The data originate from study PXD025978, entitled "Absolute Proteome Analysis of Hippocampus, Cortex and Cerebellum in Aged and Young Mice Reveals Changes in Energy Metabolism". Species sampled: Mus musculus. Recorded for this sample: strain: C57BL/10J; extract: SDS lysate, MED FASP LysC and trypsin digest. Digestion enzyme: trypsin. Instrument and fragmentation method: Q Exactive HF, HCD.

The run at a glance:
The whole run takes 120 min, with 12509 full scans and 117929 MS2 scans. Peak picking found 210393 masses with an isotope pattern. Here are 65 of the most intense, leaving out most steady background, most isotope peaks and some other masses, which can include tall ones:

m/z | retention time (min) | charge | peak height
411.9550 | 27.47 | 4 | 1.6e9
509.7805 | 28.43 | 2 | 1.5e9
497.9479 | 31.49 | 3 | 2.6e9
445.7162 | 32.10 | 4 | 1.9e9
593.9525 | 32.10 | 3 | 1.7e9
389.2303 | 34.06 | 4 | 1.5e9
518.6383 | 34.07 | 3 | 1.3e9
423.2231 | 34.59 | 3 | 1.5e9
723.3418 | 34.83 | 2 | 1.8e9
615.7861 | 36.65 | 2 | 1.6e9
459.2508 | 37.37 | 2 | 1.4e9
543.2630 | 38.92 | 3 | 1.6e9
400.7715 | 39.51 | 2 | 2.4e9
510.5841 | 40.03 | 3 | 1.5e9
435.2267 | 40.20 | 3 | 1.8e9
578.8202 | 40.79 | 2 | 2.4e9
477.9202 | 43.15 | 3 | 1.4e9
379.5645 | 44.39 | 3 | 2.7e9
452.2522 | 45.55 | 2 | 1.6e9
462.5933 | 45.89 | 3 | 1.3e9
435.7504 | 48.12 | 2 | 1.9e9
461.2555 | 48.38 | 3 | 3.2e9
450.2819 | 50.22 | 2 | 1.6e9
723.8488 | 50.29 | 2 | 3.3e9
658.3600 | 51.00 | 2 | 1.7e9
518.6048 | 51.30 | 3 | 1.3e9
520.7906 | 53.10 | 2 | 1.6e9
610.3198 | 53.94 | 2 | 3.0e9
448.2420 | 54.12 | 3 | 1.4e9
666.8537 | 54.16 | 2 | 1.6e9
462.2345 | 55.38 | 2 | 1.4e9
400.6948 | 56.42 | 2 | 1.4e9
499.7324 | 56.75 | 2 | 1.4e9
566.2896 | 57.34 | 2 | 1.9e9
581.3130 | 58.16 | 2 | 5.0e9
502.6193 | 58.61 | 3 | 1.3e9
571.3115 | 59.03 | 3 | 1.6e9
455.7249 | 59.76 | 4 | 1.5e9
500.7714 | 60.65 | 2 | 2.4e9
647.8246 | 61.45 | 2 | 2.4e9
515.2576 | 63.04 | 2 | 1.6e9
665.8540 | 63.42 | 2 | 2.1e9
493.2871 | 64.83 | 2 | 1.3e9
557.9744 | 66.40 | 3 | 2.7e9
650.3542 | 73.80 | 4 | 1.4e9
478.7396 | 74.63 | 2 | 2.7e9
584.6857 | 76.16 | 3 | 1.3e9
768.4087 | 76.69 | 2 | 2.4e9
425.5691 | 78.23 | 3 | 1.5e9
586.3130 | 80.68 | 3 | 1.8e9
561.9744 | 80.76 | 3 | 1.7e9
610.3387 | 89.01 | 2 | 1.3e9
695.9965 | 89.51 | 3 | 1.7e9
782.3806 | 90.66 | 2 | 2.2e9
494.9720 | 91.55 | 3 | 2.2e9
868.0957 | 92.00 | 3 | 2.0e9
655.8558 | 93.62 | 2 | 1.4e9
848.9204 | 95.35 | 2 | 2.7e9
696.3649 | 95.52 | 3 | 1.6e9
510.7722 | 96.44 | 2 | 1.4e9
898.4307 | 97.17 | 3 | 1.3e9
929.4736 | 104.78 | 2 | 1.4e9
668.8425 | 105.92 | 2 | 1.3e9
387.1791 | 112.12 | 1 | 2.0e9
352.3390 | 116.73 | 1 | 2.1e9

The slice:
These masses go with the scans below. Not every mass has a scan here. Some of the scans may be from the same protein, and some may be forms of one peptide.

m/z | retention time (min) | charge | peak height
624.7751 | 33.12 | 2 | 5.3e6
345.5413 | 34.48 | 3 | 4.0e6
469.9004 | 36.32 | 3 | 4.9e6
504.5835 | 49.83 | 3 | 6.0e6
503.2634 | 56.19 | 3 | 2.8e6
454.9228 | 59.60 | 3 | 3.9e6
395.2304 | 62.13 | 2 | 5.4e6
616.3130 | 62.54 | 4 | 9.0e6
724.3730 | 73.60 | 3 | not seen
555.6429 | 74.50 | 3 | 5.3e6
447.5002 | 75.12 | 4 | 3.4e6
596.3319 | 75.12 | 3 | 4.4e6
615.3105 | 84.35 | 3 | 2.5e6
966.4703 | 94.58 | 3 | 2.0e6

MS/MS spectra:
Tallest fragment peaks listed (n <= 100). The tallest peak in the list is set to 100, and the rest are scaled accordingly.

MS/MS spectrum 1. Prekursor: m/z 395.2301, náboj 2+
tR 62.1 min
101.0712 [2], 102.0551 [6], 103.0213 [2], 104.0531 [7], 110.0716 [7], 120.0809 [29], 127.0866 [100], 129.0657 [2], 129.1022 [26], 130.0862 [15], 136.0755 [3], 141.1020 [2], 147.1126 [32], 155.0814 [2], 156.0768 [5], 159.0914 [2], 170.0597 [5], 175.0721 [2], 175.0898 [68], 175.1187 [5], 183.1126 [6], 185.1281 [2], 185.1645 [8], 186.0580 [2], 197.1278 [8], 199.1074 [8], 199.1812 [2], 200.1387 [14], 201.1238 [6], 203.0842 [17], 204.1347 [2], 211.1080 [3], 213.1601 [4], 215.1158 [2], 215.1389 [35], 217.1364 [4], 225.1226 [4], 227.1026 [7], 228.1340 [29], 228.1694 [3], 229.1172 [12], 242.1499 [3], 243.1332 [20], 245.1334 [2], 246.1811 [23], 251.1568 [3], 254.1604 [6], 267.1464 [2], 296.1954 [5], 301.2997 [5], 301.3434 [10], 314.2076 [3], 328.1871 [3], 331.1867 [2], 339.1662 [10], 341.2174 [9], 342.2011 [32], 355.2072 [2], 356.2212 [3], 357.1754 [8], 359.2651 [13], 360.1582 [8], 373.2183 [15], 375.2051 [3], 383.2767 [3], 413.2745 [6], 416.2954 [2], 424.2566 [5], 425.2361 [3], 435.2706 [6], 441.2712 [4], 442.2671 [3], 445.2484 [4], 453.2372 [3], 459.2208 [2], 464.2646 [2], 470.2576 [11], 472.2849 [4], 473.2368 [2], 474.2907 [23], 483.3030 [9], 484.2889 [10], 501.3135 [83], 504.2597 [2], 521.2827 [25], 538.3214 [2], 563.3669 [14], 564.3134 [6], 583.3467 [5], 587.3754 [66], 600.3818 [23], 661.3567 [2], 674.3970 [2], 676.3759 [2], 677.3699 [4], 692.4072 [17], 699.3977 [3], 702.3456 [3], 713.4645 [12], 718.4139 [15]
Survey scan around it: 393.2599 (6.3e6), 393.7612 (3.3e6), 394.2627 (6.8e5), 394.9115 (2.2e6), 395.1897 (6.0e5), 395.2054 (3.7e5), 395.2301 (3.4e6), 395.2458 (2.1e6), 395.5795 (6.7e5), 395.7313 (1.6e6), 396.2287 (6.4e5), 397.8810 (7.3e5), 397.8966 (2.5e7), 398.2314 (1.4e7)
Ion assignments: 147.1126 -> y1 | 246.1811 -> y2 | 359.2651 -> y3 | 474.2907 -> y4 | 587.3754 -> y5 | 718.4139 -> y6 | 203.0842 -> b2 | 129.1022 -> y1-H2O | 130.0862 -> y1-NH3 | 228.1694 -> y2-H2O | 175.0898 -> a2 | 328.1871 -> int(DIV) | 342.2011 -> int(LDI) | 360.1582 -> int(MLD) | 441.2712 -> int(LDIV) | 104.0531 -> imm M
What it could be:
* AMLDIVK: 0.95
From: Metabotropic glutamate receptor 1 (Grm1, P97772)
Likely interfering peptide: LELNIVPRTK, charge 3, m/z 394.91; its peaks: 243.1332 -> b2 | 470.2576 -> b4 | 501.3135 -> y4 | 583.3467 -> b5 | 600.3818 -> y5 | 713.4645 -> y6

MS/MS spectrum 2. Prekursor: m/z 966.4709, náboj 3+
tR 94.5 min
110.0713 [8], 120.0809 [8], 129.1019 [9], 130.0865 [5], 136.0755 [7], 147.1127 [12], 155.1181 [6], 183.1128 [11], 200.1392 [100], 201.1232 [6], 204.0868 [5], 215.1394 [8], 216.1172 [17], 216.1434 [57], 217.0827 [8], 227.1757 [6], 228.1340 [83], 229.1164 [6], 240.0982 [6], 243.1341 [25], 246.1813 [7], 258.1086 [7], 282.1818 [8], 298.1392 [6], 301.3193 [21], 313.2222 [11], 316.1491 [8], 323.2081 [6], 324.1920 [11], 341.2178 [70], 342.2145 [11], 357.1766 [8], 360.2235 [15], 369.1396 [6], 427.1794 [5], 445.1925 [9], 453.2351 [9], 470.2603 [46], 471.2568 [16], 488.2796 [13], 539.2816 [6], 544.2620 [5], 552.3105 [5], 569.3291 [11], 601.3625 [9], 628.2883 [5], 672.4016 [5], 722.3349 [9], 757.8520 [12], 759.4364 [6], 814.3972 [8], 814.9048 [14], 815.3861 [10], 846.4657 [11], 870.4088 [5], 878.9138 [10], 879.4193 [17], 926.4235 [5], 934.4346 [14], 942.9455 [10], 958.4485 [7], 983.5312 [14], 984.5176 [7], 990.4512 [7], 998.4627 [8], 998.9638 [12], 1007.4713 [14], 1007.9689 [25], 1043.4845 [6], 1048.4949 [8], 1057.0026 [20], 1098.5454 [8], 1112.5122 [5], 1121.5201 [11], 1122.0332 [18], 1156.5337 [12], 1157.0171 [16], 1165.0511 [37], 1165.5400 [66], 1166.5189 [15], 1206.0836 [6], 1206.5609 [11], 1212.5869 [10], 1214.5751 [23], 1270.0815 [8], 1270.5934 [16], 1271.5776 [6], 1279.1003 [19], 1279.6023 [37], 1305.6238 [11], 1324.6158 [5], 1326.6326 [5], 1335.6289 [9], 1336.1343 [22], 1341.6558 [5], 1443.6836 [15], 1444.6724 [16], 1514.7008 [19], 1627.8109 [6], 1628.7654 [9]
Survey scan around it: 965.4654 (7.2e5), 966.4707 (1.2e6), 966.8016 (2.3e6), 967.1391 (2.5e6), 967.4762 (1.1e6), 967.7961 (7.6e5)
Ion assignments: 147.1127 -> y1 | 246.1813 -> y2 | 360.2235 -> y3 | 488.2796 -> y4 | 601.3625 -> y5 | 672.4016 -> y6 | 759.4364 -> y7 | 846.4657 -> y8 | 983.5312 -> y9 | 1098.5454 -> y10 | 1212.5869 -> y11 | 722.3349 -> y13++ | 1514.7008 -> y14 | 757.8520 -> y14++ | 814.3972 -> y15++ | 878.9138 -> y16++ | 942.9455 -> y17++ | 1007.4713 -> y18++ | 1057.0026 -> y19++ | 1121.5201 -> y20++ | 1165.0511 -> y21++ | 1214.5751 -> y22++ | 1279.1003 -> y23++ | 1335.6289 -> y24++ | 228.1340 -> b2 | 341.2178 -> b3 | 470.2603 -> b4 | 569.3291 -> b5 | 129.1019 -> y1-H2O | 130.0865 -> y1-NH3 | 342.2145 -> y3-H2O | 471.2568 -> y4-NH3 | 870.4088 -> y16-NH3++ | 934.4346 -> y17-NH3++ | 998.4627 -> y18-H2O++ | 998.9638 -> y18-NH3++ | 1048.4949 -> y19-NH3++ | 1112.5122 -> y20-H2O++ | 1156.5337 -> y21-NH3++ | 1270.0815 -> y23-H2O++ | 323.2081 -> b3-H2O | 324.1920 -> b3-NH3 | 453.2351 -> b4-NH3 | 552.3105 -> b5-NH3 | 200.1392 -> a2 | 313.2222 -> a3 | 201.1232 -> int(EV-CO) | 215.1394 -> int(LE-CO) | 217.0827 -> int(SE) | 227.1757 -> int(LL) | 229.1164 -> int(EV) | 240.0982 -> int(EQ-H2O) | 243.1341 -> int(LE) | 258.1086 -> int(EQ) | 298.1392 -> int(EVS-H2O) | 316.1491 -> int(EVS) | 357.1766 -> int(VEQ) | 445.1925 -> int(EVSE) | 110.0713 -> imm H | 814.9048 -> y15++ iso1 | 879.4193 -> y16++ iso1 | 1007.9689 -> y18++ iso1 | 1270.5934 -> y23-H2O++ iso1 | 1279.6023 -> y23++ iso1 | 1336.1343 -> y24++ iso1
What it could be:
* NLLEVSEVEQELACQNDHSSALQNVK: 0.99
From: Vacuolar protein sorting-associated protein 45 (Vps45, P97390)

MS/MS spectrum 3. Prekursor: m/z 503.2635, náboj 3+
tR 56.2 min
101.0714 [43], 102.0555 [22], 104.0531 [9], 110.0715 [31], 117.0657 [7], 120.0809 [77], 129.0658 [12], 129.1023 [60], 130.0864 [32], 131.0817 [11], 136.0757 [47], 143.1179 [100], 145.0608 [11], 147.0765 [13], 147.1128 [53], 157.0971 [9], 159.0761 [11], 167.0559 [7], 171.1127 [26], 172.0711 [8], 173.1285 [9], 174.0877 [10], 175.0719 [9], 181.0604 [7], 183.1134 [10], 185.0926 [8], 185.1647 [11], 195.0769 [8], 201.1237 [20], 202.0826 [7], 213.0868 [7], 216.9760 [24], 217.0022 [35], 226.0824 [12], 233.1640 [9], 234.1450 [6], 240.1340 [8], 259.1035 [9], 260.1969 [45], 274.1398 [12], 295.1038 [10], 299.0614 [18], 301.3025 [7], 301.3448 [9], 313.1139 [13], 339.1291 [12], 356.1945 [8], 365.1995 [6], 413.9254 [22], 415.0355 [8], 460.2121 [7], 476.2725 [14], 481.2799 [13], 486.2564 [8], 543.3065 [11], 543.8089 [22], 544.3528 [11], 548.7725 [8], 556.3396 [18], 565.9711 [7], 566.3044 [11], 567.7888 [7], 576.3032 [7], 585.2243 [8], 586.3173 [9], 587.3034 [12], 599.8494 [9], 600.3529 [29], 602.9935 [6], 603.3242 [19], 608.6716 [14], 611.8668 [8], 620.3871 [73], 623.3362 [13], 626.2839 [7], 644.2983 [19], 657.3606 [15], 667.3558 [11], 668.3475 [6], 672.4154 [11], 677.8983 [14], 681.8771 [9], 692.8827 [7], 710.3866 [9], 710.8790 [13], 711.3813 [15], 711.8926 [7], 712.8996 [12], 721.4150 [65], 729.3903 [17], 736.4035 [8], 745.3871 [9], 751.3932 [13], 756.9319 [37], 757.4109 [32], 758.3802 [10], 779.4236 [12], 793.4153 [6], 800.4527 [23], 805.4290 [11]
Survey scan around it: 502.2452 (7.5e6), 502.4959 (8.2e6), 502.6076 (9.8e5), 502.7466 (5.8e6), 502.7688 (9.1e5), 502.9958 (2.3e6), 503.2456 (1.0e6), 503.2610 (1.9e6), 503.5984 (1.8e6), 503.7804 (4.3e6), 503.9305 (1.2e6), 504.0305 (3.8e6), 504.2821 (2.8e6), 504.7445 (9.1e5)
Ion assignments: 147.1128 -> y1 | 260.1969 -> y2 | 476.2725 -> y4 | 751.3932 -> y6 | 667.3558 -> y11++ | 710.8790 -> y12++ | 175.0719 -> b2 | 460.2121 -> b4 | 644.2983 -> b6 | 129.1023 -> y1-H2O | 130.0864 -> y1-NH3 | 586.3173 -> y5-H2O | 587.3034 -> y5-NH3 | 626.2839 -> b6-H2O | 147.0765 -> a2 | 101.0714 -> imm Q | 102.0555 -> imm E | 120.0809 -> imm F | 711.3813 -> y12++ iso1
What it could be:
* SSERPSLFQTDLK: 0.99
From: Kinase D-interacting substrate of 220 kDa (Kidins220, E9Q9B7)

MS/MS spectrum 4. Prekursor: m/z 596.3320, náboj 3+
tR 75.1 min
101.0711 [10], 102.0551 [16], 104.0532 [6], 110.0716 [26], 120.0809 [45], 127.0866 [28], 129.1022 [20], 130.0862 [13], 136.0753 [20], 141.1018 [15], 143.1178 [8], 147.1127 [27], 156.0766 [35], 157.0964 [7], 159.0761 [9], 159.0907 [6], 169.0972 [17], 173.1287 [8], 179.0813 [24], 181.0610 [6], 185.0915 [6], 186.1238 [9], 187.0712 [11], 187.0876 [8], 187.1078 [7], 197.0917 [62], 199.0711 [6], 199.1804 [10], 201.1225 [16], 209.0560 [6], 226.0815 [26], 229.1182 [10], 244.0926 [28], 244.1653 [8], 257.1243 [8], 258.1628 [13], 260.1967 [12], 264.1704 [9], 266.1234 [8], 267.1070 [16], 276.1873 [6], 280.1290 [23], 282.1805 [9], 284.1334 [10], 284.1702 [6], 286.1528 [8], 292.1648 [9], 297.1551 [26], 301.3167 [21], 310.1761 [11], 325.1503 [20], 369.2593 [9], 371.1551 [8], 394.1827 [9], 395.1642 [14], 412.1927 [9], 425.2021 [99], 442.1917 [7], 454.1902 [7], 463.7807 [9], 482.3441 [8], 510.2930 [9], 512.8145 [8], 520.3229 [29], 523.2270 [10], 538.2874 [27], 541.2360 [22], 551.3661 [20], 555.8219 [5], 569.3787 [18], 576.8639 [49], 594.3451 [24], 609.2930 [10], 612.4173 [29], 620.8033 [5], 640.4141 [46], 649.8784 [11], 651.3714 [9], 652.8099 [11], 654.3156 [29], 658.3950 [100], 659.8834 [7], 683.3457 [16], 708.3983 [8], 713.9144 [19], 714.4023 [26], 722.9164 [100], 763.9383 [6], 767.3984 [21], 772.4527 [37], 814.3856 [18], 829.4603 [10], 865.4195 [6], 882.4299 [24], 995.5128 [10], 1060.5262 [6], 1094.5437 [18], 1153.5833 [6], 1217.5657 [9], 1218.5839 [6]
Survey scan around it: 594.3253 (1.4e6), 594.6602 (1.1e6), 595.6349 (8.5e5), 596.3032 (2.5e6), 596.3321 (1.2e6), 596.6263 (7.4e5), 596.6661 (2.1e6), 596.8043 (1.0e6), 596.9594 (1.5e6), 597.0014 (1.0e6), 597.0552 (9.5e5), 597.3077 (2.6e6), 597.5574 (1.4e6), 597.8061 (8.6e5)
Ion assignments: 147.1127 -> y1 | 244.1653 -> y2 | 463.7807 -> y7++ | 520.3229 -> y8++ | 576.8639 -> y9++ | 658.3950 -> y10++ | 722.9164 -> y11++ | 772.4527 -> y12++ | 244.0926 -> b2 | 129.1022 -> y1-H2O | 130.0862 -> y1-NH3 | 649.8784 -> y10-NH3++ | 713.9144 -> y11-H2O++ | 714.4023 -> y11-NH3++ | 763.9383 -> y12-NH3++ | 226.0815 -> b2-H2O | 325.1503 -> b3-H2O | 454.1902 -> b4-H2O | 102.0551 -> a1 | 101.0711 -> imm Q | 136.0753 -> imm Y
What it could be:
* ENVEYLIQELRRPK: 0.99
From: Vacuolar protein sorting-associated protein 45 (Vps45, P97390)

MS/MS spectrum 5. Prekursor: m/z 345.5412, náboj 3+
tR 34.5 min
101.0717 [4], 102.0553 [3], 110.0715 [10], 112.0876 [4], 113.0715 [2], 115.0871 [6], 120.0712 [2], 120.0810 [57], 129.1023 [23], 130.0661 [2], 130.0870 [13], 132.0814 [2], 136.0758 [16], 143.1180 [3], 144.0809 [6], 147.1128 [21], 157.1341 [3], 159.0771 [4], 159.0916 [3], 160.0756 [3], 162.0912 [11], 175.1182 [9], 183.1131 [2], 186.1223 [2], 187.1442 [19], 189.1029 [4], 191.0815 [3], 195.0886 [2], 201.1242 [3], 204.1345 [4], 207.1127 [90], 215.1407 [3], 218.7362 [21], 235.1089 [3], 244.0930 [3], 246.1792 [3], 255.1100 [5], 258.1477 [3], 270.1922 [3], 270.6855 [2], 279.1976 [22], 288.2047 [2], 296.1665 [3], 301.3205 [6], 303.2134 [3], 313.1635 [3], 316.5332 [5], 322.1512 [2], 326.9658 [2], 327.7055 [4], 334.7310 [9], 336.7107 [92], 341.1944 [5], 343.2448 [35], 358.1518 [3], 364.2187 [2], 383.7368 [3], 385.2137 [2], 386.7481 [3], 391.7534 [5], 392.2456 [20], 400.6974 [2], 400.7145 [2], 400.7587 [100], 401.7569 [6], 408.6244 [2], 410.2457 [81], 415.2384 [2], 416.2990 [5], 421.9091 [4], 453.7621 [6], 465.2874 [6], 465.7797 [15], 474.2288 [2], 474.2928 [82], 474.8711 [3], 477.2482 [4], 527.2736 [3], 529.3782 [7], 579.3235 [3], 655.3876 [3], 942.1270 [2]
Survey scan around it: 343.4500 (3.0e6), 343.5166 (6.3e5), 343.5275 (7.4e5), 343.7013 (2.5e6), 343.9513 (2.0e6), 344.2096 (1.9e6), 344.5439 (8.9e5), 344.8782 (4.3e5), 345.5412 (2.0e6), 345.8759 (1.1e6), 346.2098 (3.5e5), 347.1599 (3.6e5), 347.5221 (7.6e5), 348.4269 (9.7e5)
Ion assignments: 147.1128 -> y1 | 303.2134 -> y2 | 416.2990 -> y3 | 529.3782 -> y4 | 343.2448 -> y5++ | 400.7587 -> y6++ | 474.2928 -> y7++ | 316.5332 -> y7+++ | 235.1089 -> b2 | 129.1023 -> y1-H2O | 130.0870 -> y1-NH3 | 334.7310 -> y5-NH3++ | 391.7534 -> y6-H2O++ | 392.2456 -> y6-NH3++ | 465.2874 -> y7-H2O++ | 465.7797 -> y7-NH3++ | 207.1127 -> a2 | 270.1922 -> int(RL) | 112.0876 -> imm R-NH3 | 120.0810 -> imm F
What it could be:
* SFDRLLRK: 0.99
From: Metabotropic glutamate receptor 1 (Grm1, P97772)

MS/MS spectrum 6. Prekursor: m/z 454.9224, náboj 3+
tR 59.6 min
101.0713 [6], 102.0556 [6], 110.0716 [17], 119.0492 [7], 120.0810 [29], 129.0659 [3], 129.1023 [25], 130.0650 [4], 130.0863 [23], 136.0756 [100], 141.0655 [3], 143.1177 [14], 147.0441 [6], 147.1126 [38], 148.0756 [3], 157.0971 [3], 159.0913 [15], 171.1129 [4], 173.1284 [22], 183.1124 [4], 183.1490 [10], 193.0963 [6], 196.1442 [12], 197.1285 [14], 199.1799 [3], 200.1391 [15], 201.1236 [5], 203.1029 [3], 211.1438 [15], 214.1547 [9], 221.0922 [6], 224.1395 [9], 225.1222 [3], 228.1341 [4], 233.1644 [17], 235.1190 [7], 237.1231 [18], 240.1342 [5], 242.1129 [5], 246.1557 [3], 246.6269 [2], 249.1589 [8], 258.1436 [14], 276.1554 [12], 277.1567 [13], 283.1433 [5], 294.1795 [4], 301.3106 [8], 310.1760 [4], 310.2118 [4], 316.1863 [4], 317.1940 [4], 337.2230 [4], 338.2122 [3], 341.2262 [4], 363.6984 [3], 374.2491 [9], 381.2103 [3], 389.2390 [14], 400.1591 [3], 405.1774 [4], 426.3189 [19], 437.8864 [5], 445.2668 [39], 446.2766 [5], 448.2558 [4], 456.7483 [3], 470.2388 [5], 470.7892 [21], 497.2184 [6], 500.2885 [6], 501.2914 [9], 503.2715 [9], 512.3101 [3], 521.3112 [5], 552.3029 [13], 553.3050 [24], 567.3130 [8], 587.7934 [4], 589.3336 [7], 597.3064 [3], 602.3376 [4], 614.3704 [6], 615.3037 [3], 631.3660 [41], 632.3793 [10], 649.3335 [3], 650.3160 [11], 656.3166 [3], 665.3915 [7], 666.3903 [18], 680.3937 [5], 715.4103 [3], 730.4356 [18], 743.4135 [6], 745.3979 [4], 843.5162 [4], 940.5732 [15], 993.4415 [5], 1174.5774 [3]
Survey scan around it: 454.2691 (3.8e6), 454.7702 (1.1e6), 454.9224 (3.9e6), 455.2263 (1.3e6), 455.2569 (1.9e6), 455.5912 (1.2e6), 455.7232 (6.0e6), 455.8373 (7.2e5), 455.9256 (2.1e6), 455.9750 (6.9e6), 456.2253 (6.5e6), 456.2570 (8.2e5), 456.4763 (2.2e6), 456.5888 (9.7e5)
Ion assignments: 147.1126 -> y1 | 374.2491 -> y3 | 631.3660 -> y5 | 316.1863 -> y5++ | 730.4356 -> y6 | 843.5162 -> y7 | 940.5732 -> y8 | 470.7892 -> y8++ | 521.3112 -> y9++ | 221.0922 -> b2 | 129.1023 -> y1-H2O | 130.0863 -> y1-NH3 | 512.3101 -> y9-H2O++ | 405.1774 -> b4-H2O | 615.3037 -> b6-H2O | 193.0963 -> a2 | 310.2118 -> int(PLV) | 136.0756 -> imm Y | 159.0913 -> imm W
What it could be:
* YGTTPLVWAARK: 0.99
From: Kinase D-interacting substrate of 220 kDa (Kidins220, E9Q9B7)

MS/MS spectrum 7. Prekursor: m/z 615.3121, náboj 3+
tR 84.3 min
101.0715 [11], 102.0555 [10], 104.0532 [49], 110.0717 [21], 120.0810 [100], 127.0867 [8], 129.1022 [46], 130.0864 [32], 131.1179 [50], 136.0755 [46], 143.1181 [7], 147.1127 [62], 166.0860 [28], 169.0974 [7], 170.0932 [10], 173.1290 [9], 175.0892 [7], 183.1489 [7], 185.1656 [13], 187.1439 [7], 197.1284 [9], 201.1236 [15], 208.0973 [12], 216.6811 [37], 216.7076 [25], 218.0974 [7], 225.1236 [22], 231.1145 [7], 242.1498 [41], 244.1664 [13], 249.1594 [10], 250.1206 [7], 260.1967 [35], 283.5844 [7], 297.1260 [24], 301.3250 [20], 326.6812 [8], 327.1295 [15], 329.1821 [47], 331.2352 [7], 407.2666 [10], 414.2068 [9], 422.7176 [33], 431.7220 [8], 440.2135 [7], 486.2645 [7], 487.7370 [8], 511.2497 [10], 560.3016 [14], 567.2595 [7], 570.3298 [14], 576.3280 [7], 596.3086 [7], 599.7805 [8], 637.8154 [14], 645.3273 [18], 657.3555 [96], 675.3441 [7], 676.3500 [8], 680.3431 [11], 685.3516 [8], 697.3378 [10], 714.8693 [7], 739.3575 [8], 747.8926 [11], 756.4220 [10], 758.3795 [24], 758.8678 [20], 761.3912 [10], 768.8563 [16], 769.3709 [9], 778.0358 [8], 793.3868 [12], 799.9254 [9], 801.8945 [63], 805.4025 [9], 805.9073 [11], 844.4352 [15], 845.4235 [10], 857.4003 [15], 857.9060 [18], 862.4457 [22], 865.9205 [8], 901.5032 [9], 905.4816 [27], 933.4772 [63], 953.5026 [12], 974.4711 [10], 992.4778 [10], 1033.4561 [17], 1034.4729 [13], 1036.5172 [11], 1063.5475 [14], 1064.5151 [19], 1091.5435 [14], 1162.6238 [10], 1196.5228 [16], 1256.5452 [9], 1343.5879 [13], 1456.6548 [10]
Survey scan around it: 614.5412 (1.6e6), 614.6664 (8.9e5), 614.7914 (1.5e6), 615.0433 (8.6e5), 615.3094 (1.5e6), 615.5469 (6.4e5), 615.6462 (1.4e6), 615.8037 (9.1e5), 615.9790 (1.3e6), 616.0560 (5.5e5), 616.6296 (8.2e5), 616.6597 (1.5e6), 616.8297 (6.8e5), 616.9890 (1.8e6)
Ion assignments: 147.1127 -> y1 | 260.1967 -> y2 | 407.2666 -> y3 | 570.3298 -> y4 | 685.3516 -> y5 | 1034.4729 -> y8 | 645.3273 -> y10++ | 758.3795 -> y12++ | 801.8945 -> y13++ | 865.9205 -> y14++ | 242.1498 -> b2 | 329.1821 -> b3 | 129.1022 -> y1-H2O | 130.0864 -> y1-NH3 | 793.3868 -> y13-NH3++ | 857.4003 -> y14-NH3++ | 225.1236 -> b2-NH3 | 101.0715 -> imm Q | 102.0555 -> imm E | 120.0810 -> imm F | 136.0755 -> imm Y | 857.9060 -> y14-NH3++ iso1
What it could be:
* LQSPEVRSFDDYFLK: 0.99
From: Metabotropic glutamate receptor 1 (Grm1, P97772)

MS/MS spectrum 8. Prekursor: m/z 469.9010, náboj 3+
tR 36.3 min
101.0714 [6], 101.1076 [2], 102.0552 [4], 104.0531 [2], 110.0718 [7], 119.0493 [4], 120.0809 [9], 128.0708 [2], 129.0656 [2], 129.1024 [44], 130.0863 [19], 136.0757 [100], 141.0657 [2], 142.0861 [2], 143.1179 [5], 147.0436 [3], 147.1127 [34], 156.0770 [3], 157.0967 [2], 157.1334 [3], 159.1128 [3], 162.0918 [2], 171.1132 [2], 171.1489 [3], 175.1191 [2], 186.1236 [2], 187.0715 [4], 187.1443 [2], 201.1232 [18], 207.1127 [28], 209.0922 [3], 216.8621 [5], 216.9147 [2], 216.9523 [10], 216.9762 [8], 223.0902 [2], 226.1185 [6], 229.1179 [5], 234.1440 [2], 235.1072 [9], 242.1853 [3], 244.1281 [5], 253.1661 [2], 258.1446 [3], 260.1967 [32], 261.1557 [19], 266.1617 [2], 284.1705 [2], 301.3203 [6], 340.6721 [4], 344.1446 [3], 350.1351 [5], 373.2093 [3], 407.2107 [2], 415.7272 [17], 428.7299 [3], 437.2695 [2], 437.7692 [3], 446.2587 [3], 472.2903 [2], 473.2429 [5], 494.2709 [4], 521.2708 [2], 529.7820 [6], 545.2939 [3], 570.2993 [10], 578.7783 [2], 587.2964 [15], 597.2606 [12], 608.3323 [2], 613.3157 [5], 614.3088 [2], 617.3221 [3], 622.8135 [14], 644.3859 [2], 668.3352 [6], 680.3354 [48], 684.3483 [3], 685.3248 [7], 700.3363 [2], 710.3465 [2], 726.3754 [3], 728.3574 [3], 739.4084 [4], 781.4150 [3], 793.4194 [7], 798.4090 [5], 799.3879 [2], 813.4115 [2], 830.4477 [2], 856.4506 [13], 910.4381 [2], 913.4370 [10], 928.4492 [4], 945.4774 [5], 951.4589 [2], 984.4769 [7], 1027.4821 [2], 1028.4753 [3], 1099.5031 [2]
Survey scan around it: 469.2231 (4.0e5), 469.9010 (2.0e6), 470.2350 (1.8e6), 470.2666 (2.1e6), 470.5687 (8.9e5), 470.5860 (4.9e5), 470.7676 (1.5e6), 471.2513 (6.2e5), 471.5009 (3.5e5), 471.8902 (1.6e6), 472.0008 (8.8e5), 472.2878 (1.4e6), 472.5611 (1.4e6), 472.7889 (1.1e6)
Ion assignments: 147.1127 -> y1 | 261.1557 -> y2 | 830.4477 -> y7 | 415.7272 -> y7++ | 945.4774 -> y8 | 473.2429 -> y8++ | 529.7820 -> y9++ | 587.2964 -> y10++ | 622.8135 -> y11++ | 235.1072 -> b2 | 350.1351 -> b3 | 129.1024 -> y1-H2O | 130.0863 -> y1-NH3 | 244.1281 -> y2-NH3 | 700.3363 -> y6-NH3 | 407.2107 -> y7-NH3++ | 928.4492 -> y8-NH3 | 521.2708 -> y9-NH3++ | 578.7783 -> y10-NH3++ | 207.1127 -> a2 | 187.0715 -> int(AD) | 201.1232 -> int(DI-CO) | 229.1179 -> int(DI) | 344.1446 -> int(DID) | 101.0714 -> imm Q | 101.1076 -> imm K | 136.0757 -> imm Y
What it could be:
* YADIDIRGQDNK: 0.99
From: Kinase D-interacting substrate of 220 kDa (Kidins220, E9Q9B7)

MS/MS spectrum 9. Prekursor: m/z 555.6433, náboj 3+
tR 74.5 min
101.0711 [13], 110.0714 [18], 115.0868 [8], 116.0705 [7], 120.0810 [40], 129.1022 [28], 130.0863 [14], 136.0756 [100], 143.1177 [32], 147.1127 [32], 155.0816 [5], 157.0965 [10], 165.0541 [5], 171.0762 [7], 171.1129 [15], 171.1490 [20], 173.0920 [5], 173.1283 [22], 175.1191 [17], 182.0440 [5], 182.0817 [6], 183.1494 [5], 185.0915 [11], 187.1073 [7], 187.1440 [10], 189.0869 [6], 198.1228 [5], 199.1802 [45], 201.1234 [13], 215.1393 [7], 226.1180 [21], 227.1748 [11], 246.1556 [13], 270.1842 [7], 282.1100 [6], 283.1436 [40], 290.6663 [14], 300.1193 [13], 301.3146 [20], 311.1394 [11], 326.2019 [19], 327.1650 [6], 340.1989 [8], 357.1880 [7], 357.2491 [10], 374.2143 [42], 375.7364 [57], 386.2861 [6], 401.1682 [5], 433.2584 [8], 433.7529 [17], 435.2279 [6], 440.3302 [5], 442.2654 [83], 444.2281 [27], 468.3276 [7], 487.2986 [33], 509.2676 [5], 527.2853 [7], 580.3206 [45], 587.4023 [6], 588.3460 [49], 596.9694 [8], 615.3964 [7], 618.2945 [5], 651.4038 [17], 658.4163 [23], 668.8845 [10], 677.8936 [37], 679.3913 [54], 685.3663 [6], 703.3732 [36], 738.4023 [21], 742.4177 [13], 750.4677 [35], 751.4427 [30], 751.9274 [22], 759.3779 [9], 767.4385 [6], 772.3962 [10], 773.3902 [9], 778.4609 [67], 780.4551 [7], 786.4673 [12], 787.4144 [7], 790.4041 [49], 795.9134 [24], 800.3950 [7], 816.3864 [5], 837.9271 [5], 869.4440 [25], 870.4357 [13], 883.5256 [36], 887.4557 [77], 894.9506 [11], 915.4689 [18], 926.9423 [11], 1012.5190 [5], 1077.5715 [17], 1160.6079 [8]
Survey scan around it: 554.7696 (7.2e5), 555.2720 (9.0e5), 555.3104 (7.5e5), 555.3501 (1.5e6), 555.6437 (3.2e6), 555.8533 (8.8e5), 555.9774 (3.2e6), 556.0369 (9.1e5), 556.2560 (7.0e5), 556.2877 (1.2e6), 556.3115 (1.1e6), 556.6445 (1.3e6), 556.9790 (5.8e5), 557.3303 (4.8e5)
Ion assignments: 175.1191 -> y1 | 246.1556 -> y2 | 374.2143 -> y3 | 487.2986 -> y4 | 588.3460 -> y5 | 703.3732 -> y6 | 790.4041 -> y7 | 887.4557 -> y8 | 444.2281 -> y8++ | 677.8936 -> y12++ | 311.1394 -> b2 | 580.3206 -> b4 | 290.6663 -> b4++ | 679.3913 -> b5 | 340.1989 -> b5++ | 778.4609 -> b6 | 1077.5715 -> b9 | 357.1880 -> y3-NH3 | 685.3663 -> y6-H2O | 772.3962 -> y7-H2O | 869.4440 -> y8-H2O | 870.4357 -> y8-NH3 | 435.2279 -> y8-H2O++ | 668.8845 -> y12-H2O++ | 742.4177 -> y13-H2O++ | 1160.6079 -> b10-H2O | 283.1436 -> a2 | 750.4677 -> a6 | 157.0965 -> int(PS-CO) | 185.0915 -> int(PS) | 187.1440 -> int(TL-CO) | 215.1393 -> int(TL) | 282.1100 -> int(PSD-H2O) | 300.1193 -> int(PSD) | 401.1682 -> int(PSDT) | 468.3276 -> int(LRVV) | 101.0711 -> imm Q | 120.0810 -> imm F | 136.0756 -> imm Y
What it could be:
* YFLRVVPSDTLQAR: 0.99
From: Metabotropic glutamate receptor 1 (Grm1, P97772)

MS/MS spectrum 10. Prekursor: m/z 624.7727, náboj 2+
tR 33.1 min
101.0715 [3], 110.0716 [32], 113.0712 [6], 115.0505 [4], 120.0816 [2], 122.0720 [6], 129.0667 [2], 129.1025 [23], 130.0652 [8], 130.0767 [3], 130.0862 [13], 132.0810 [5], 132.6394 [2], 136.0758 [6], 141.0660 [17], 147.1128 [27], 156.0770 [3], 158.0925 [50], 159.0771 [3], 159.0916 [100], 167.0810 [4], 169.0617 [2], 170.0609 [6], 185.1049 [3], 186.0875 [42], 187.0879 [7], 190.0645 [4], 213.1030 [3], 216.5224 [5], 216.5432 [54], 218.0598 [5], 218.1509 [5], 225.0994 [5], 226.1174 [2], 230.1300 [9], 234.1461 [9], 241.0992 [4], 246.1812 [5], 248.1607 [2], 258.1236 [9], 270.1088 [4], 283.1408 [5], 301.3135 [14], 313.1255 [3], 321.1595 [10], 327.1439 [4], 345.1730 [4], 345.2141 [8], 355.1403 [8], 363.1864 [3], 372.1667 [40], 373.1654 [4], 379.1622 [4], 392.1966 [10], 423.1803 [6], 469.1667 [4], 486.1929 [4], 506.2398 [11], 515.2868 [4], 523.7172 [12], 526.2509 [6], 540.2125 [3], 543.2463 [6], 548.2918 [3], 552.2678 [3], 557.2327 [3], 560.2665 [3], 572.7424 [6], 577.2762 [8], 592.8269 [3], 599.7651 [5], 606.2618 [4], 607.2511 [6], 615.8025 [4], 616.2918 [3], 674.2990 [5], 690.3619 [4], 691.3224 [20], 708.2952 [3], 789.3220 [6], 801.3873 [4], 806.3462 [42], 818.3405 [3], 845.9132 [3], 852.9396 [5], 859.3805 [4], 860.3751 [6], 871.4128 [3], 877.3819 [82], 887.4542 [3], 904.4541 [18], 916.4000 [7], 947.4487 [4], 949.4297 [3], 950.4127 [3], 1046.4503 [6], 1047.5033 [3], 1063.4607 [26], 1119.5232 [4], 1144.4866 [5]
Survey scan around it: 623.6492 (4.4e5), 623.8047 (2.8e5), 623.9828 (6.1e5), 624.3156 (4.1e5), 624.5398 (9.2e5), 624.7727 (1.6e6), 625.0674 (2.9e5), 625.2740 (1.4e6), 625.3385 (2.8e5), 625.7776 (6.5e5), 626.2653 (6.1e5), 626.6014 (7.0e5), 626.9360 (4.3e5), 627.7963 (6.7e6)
Ion assignments: 147.1128 -> y1 | 218.1509 -> y2 | 321.1595 -> y3 | 392.1966 -> y4 | 506.2398 -> y5 | 577.2762 -> y6 | 691.3224 -> y7 | 806.3462 -> y8 | 877.3819 -> y9 | 1063.4607 -> y10 | 186.0875 -> b2 | 372.1667 -> b3 | 129.1025 -> y1-H2O | 130.0862 -> y1-NH3 | 674.2990 -> y7-NH3 | 789.3220 -> y8-NH3 | 859.3805 -> y9-H2O | 523.7172 -> y10-NH3++ | 169.0617 -> b2-NH3 | 355.1403 -> b3-NH3 | 158.0925 -> a2 | 230.1300 -> int(AW-CO) | 258.1236 -> int(AW) | 159.0916 -> imm W
What it could be:
* NAWADNANACAK: 0.99
From: Phosphatidylinositol-3-phosphatase SAC1 (Sacm1l, Q9EP69)

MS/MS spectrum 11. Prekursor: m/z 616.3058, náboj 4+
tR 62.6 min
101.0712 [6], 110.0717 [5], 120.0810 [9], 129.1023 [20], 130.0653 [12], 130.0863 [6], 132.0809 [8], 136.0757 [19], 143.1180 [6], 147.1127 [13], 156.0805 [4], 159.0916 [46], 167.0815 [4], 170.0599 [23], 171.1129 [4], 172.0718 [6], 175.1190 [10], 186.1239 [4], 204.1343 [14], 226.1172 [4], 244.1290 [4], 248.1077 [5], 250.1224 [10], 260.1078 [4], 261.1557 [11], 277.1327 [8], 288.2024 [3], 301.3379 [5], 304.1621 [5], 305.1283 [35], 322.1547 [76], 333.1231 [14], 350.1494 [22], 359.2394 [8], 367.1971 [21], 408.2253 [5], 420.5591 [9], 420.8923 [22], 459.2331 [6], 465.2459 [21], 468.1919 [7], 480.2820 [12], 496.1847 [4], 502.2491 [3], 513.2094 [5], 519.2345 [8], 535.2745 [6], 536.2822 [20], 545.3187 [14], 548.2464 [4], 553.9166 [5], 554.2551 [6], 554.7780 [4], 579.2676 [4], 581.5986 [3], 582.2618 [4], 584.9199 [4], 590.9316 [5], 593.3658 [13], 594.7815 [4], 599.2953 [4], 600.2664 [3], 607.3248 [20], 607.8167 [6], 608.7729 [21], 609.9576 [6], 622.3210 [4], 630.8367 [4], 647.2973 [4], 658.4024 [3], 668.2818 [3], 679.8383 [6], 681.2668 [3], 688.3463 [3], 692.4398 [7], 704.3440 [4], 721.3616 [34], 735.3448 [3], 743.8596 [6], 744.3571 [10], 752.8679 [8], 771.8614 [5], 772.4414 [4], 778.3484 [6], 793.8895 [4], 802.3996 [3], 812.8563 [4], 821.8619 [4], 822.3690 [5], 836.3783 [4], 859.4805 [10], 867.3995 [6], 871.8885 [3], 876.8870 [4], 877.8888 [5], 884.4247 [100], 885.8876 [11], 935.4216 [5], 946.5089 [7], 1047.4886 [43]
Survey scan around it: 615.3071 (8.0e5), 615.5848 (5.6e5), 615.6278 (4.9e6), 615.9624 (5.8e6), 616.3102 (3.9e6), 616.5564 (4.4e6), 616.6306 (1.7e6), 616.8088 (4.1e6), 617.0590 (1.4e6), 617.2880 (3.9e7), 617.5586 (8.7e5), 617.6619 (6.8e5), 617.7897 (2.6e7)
Ion assignments: 147.1127 -> y1 | 204.1343 -> y2 | 367.1971 -> y3 | 480.2820 -> y4 | 593.3658 -> y5 | 692.4398 -> y6 | 171.1129 -> b2 | 277.1327 -> b5++ | 668.2818 -> b6 | 647.2973 -> b11++ | 778.3484 -> b13++ | 519.2345 -> b13+++ | 821.8619 -> b14++ | 548.2464 -> b14+++ | 885.8876 -> b15++ | 590.9316 -> b15+++ | 935.4216 -> b16++ | 129.1023 -> y1-H2O | 130.0863 -> y1-NH3 | 186.1239 -> y2-H2O | 812.8563 -> b14-H2O++ | 876.8870 -> b15-H2O++ | 143.1180 -> a2 | 101.0712 -> imm Q | 110.0717 -> imm H | 120.0810 -> imm F | 136.0757 -> imm Y | 822.3690 -> b14++ iso1
What it could be:
* VANHMDGFQRHFDSQVIIYGK: 0.99
From: Phosphatidylinositol-3-phosphatase SAC1 (Sacm1l, Q9EP69)
Likely interfering peptide: WYYNAAGFNK, charge 2, m/z 617.29; its peaks: 261.1557 -> y2 | 350.1494 -> b2 | 408.2253 -> y3 | 465.2459 -> y4 | 513.2094 -> b3 | 536.2822 -> y5 | 721.3616 -> y7 | 884.4247 -> y8 | 1047.4886 -> y9

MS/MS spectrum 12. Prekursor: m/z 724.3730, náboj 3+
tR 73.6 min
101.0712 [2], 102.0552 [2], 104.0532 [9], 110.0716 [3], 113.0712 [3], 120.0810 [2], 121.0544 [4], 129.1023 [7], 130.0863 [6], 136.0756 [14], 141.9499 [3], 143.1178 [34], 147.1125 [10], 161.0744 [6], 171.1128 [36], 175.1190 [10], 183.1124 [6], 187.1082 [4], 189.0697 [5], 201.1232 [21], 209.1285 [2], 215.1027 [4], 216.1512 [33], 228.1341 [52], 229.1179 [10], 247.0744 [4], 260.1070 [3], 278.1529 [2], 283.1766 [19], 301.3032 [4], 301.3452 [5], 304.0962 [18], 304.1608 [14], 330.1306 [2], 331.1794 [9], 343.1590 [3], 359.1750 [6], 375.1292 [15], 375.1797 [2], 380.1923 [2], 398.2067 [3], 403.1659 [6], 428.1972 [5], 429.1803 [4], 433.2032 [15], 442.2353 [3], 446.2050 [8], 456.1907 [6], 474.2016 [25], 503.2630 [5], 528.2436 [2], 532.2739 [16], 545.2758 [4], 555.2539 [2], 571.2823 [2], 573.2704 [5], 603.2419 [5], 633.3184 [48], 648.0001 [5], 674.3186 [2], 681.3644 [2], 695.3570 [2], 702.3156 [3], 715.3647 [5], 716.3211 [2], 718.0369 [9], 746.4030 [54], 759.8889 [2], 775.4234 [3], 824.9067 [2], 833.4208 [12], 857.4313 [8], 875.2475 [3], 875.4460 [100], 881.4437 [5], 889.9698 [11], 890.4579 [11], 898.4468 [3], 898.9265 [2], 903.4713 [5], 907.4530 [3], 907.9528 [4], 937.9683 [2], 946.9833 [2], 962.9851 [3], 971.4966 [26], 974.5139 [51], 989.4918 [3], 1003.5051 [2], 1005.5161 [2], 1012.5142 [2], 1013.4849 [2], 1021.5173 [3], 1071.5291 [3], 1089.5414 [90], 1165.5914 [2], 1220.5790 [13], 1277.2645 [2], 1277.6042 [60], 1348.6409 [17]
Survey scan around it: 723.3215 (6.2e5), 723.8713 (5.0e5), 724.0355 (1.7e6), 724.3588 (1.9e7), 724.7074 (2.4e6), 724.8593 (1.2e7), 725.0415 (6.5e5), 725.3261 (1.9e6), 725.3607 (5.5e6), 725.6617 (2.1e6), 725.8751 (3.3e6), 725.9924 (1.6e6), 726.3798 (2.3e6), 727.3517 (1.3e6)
Ion assignments: 147.1125 -> y1 | 278.1529 -> y2 | 1005.5161 -> y8 | 503.2630 -> y8++ | 695.3570 -> y11++ | 759.8889 -> y12++ | 833.4208 -> y13++ | 889.9698 -> y14++ | 971.4966 -> y15++ | 648.0001 -> y15+++ | 229.1179 -> b2 | 1165.5914 -> b9 | 946.9833 -> b15++ | 1012.5142 -> b16++ | 129.1023 -> y1-H2O | 130.0863 -> y1-NH3 | 824.9067 -> y13-NH3++ | 962.9851 -> y15-NH3++ | 881.4437 -> b14-H2O++ | 937.9683 -> b15-H2O++ | 1003.5051 -> b16-H2O++ | 102.0552 -> a1 | 201.1232 -> a2 | 718.0369 -> prec-H2O+++ | 101.0712 -> imm Q | 104.0532 -> imm M | 120.0810 -> imm F | 136.0756 -> imm Y
What it could be:
* EVYLFERIDSQNREIMK picked at isotope +1: 0.90
From: Vacuolar protein sorting-associated protein 45 (Vps45, P97390)

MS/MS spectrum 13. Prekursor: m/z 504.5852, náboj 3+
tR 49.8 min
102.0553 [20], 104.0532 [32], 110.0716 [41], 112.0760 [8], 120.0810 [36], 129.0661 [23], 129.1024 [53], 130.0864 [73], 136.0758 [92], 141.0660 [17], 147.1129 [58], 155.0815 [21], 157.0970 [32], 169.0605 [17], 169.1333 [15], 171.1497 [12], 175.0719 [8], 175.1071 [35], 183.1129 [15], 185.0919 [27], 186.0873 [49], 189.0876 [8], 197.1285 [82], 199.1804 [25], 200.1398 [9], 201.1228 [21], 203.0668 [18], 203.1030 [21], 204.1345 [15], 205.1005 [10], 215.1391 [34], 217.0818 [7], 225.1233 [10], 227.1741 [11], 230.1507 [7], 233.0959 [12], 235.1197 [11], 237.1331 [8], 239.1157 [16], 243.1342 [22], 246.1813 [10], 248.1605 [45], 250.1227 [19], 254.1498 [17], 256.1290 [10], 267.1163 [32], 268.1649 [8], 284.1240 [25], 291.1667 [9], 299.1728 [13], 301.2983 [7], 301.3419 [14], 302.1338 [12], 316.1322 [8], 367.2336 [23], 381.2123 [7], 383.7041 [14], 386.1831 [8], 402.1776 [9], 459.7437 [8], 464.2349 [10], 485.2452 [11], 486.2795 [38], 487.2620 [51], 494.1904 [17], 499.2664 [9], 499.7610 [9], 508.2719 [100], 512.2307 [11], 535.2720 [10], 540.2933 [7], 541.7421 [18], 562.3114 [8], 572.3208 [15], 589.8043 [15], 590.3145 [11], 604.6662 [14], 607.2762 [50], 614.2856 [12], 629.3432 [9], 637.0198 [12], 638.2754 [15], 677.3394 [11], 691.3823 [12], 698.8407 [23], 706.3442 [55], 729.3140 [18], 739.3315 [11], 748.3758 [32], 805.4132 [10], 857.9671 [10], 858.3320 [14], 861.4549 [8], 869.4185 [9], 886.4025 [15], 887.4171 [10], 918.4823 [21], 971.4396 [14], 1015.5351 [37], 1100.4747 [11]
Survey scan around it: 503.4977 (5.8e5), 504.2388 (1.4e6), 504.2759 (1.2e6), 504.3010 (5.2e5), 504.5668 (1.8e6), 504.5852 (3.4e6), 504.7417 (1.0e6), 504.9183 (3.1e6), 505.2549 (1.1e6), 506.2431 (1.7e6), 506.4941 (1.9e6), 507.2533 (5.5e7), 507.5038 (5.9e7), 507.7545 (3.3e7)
Ion assignments: 147.1129 -> y1 | 204.1345 -> y2 | 291.1667 -> y3 | 485.2452 -> y5 | 614.2856 -> y6 | 729.3140 -> y7 | 971.4396 -> y9 | 1100.4747 -> y10 | 186.0873 -> b2 | 299.1728 -> b3 | 129.1024 -> y1-H2O | 130.0864 -> y1-NH3 | 541.7421 -> y10-H2O++ | 169.0605 -> b2-NH3 | 102.0553 -> imm E | 110.0716 -> imm H
What it could be:
* ANLIELEDEGHSGK: 0.90
From: Kinase D-interacting substrate of 220 kDa (Kidins220, E9Q9B7)

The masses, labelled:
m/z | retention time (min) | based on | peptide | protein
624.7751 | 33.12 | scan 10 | NAWADNANACAK | Sacm1l
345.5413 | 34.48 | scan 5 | SFDRLLRK | Grm1
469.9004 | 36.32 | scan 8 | YADIDIRGQDNK | Kidins220
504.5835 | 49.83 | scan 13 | ANLIELEDEGHSGK | Kidins220
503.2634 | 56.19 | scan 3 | SSERPSLFQTDLK | Kidins220
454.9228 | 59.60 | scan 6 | YGTTPLVWAARK | Kidins220
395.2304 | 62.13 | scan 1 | AMLDIVK | Grm1
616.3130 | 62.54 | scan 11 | VANHMDGFQRHFDSQVIIYGK | Sacm1l
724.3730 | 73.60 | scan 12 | EVYLFERIDSQNREIMK picked at isotope +1 | Vps45
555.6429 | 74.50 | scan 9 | YFLRVVPSDTLQAR | Grm1
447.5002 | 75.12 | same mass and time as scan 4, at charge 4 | ENVEYLIQELRRPK | Vps45
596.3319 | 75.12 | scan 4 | ENVEYLIQELRRPK | Vps45
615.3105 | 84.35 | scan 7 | LQSPEVRSFDDYFLK | Grm1
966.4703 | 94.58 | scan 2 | NLLEVSEVEQELACQNDHSSALQNVK | Vps45

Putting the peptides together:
- Scans 1, 5, 7 and 9: 4 peptides of Metabotropic glutamate receptor 1 (Grm1, P97772). These scans cover residues 200-220, 269-276 and 342-356 of its 1199 residues.
- Scans 2, 4 and 12: 3 peptides of Vacuolar protein sorting-associated protein 45 (Vps45, P97390). These scans cover residues 48-64, 77-90 and 346-371 of its 570 residues.
- Scans 3, 6, 8 and 13: 4 peptides of Kinase D-interacting substrate of 220 kDa (Kidins220, E9Q9B7). These scans cover residues 169-180, 292-303, 1519-1531 and 1635-1648 of its 1793 residues.
- Scans 10 and 11: 2 peptides of Phosphatidylinositol-3-phosphatase SAC1 (Sacm1l, Q9EP69). These scans cover residues 281-301 and 436-447 of its 587 residues.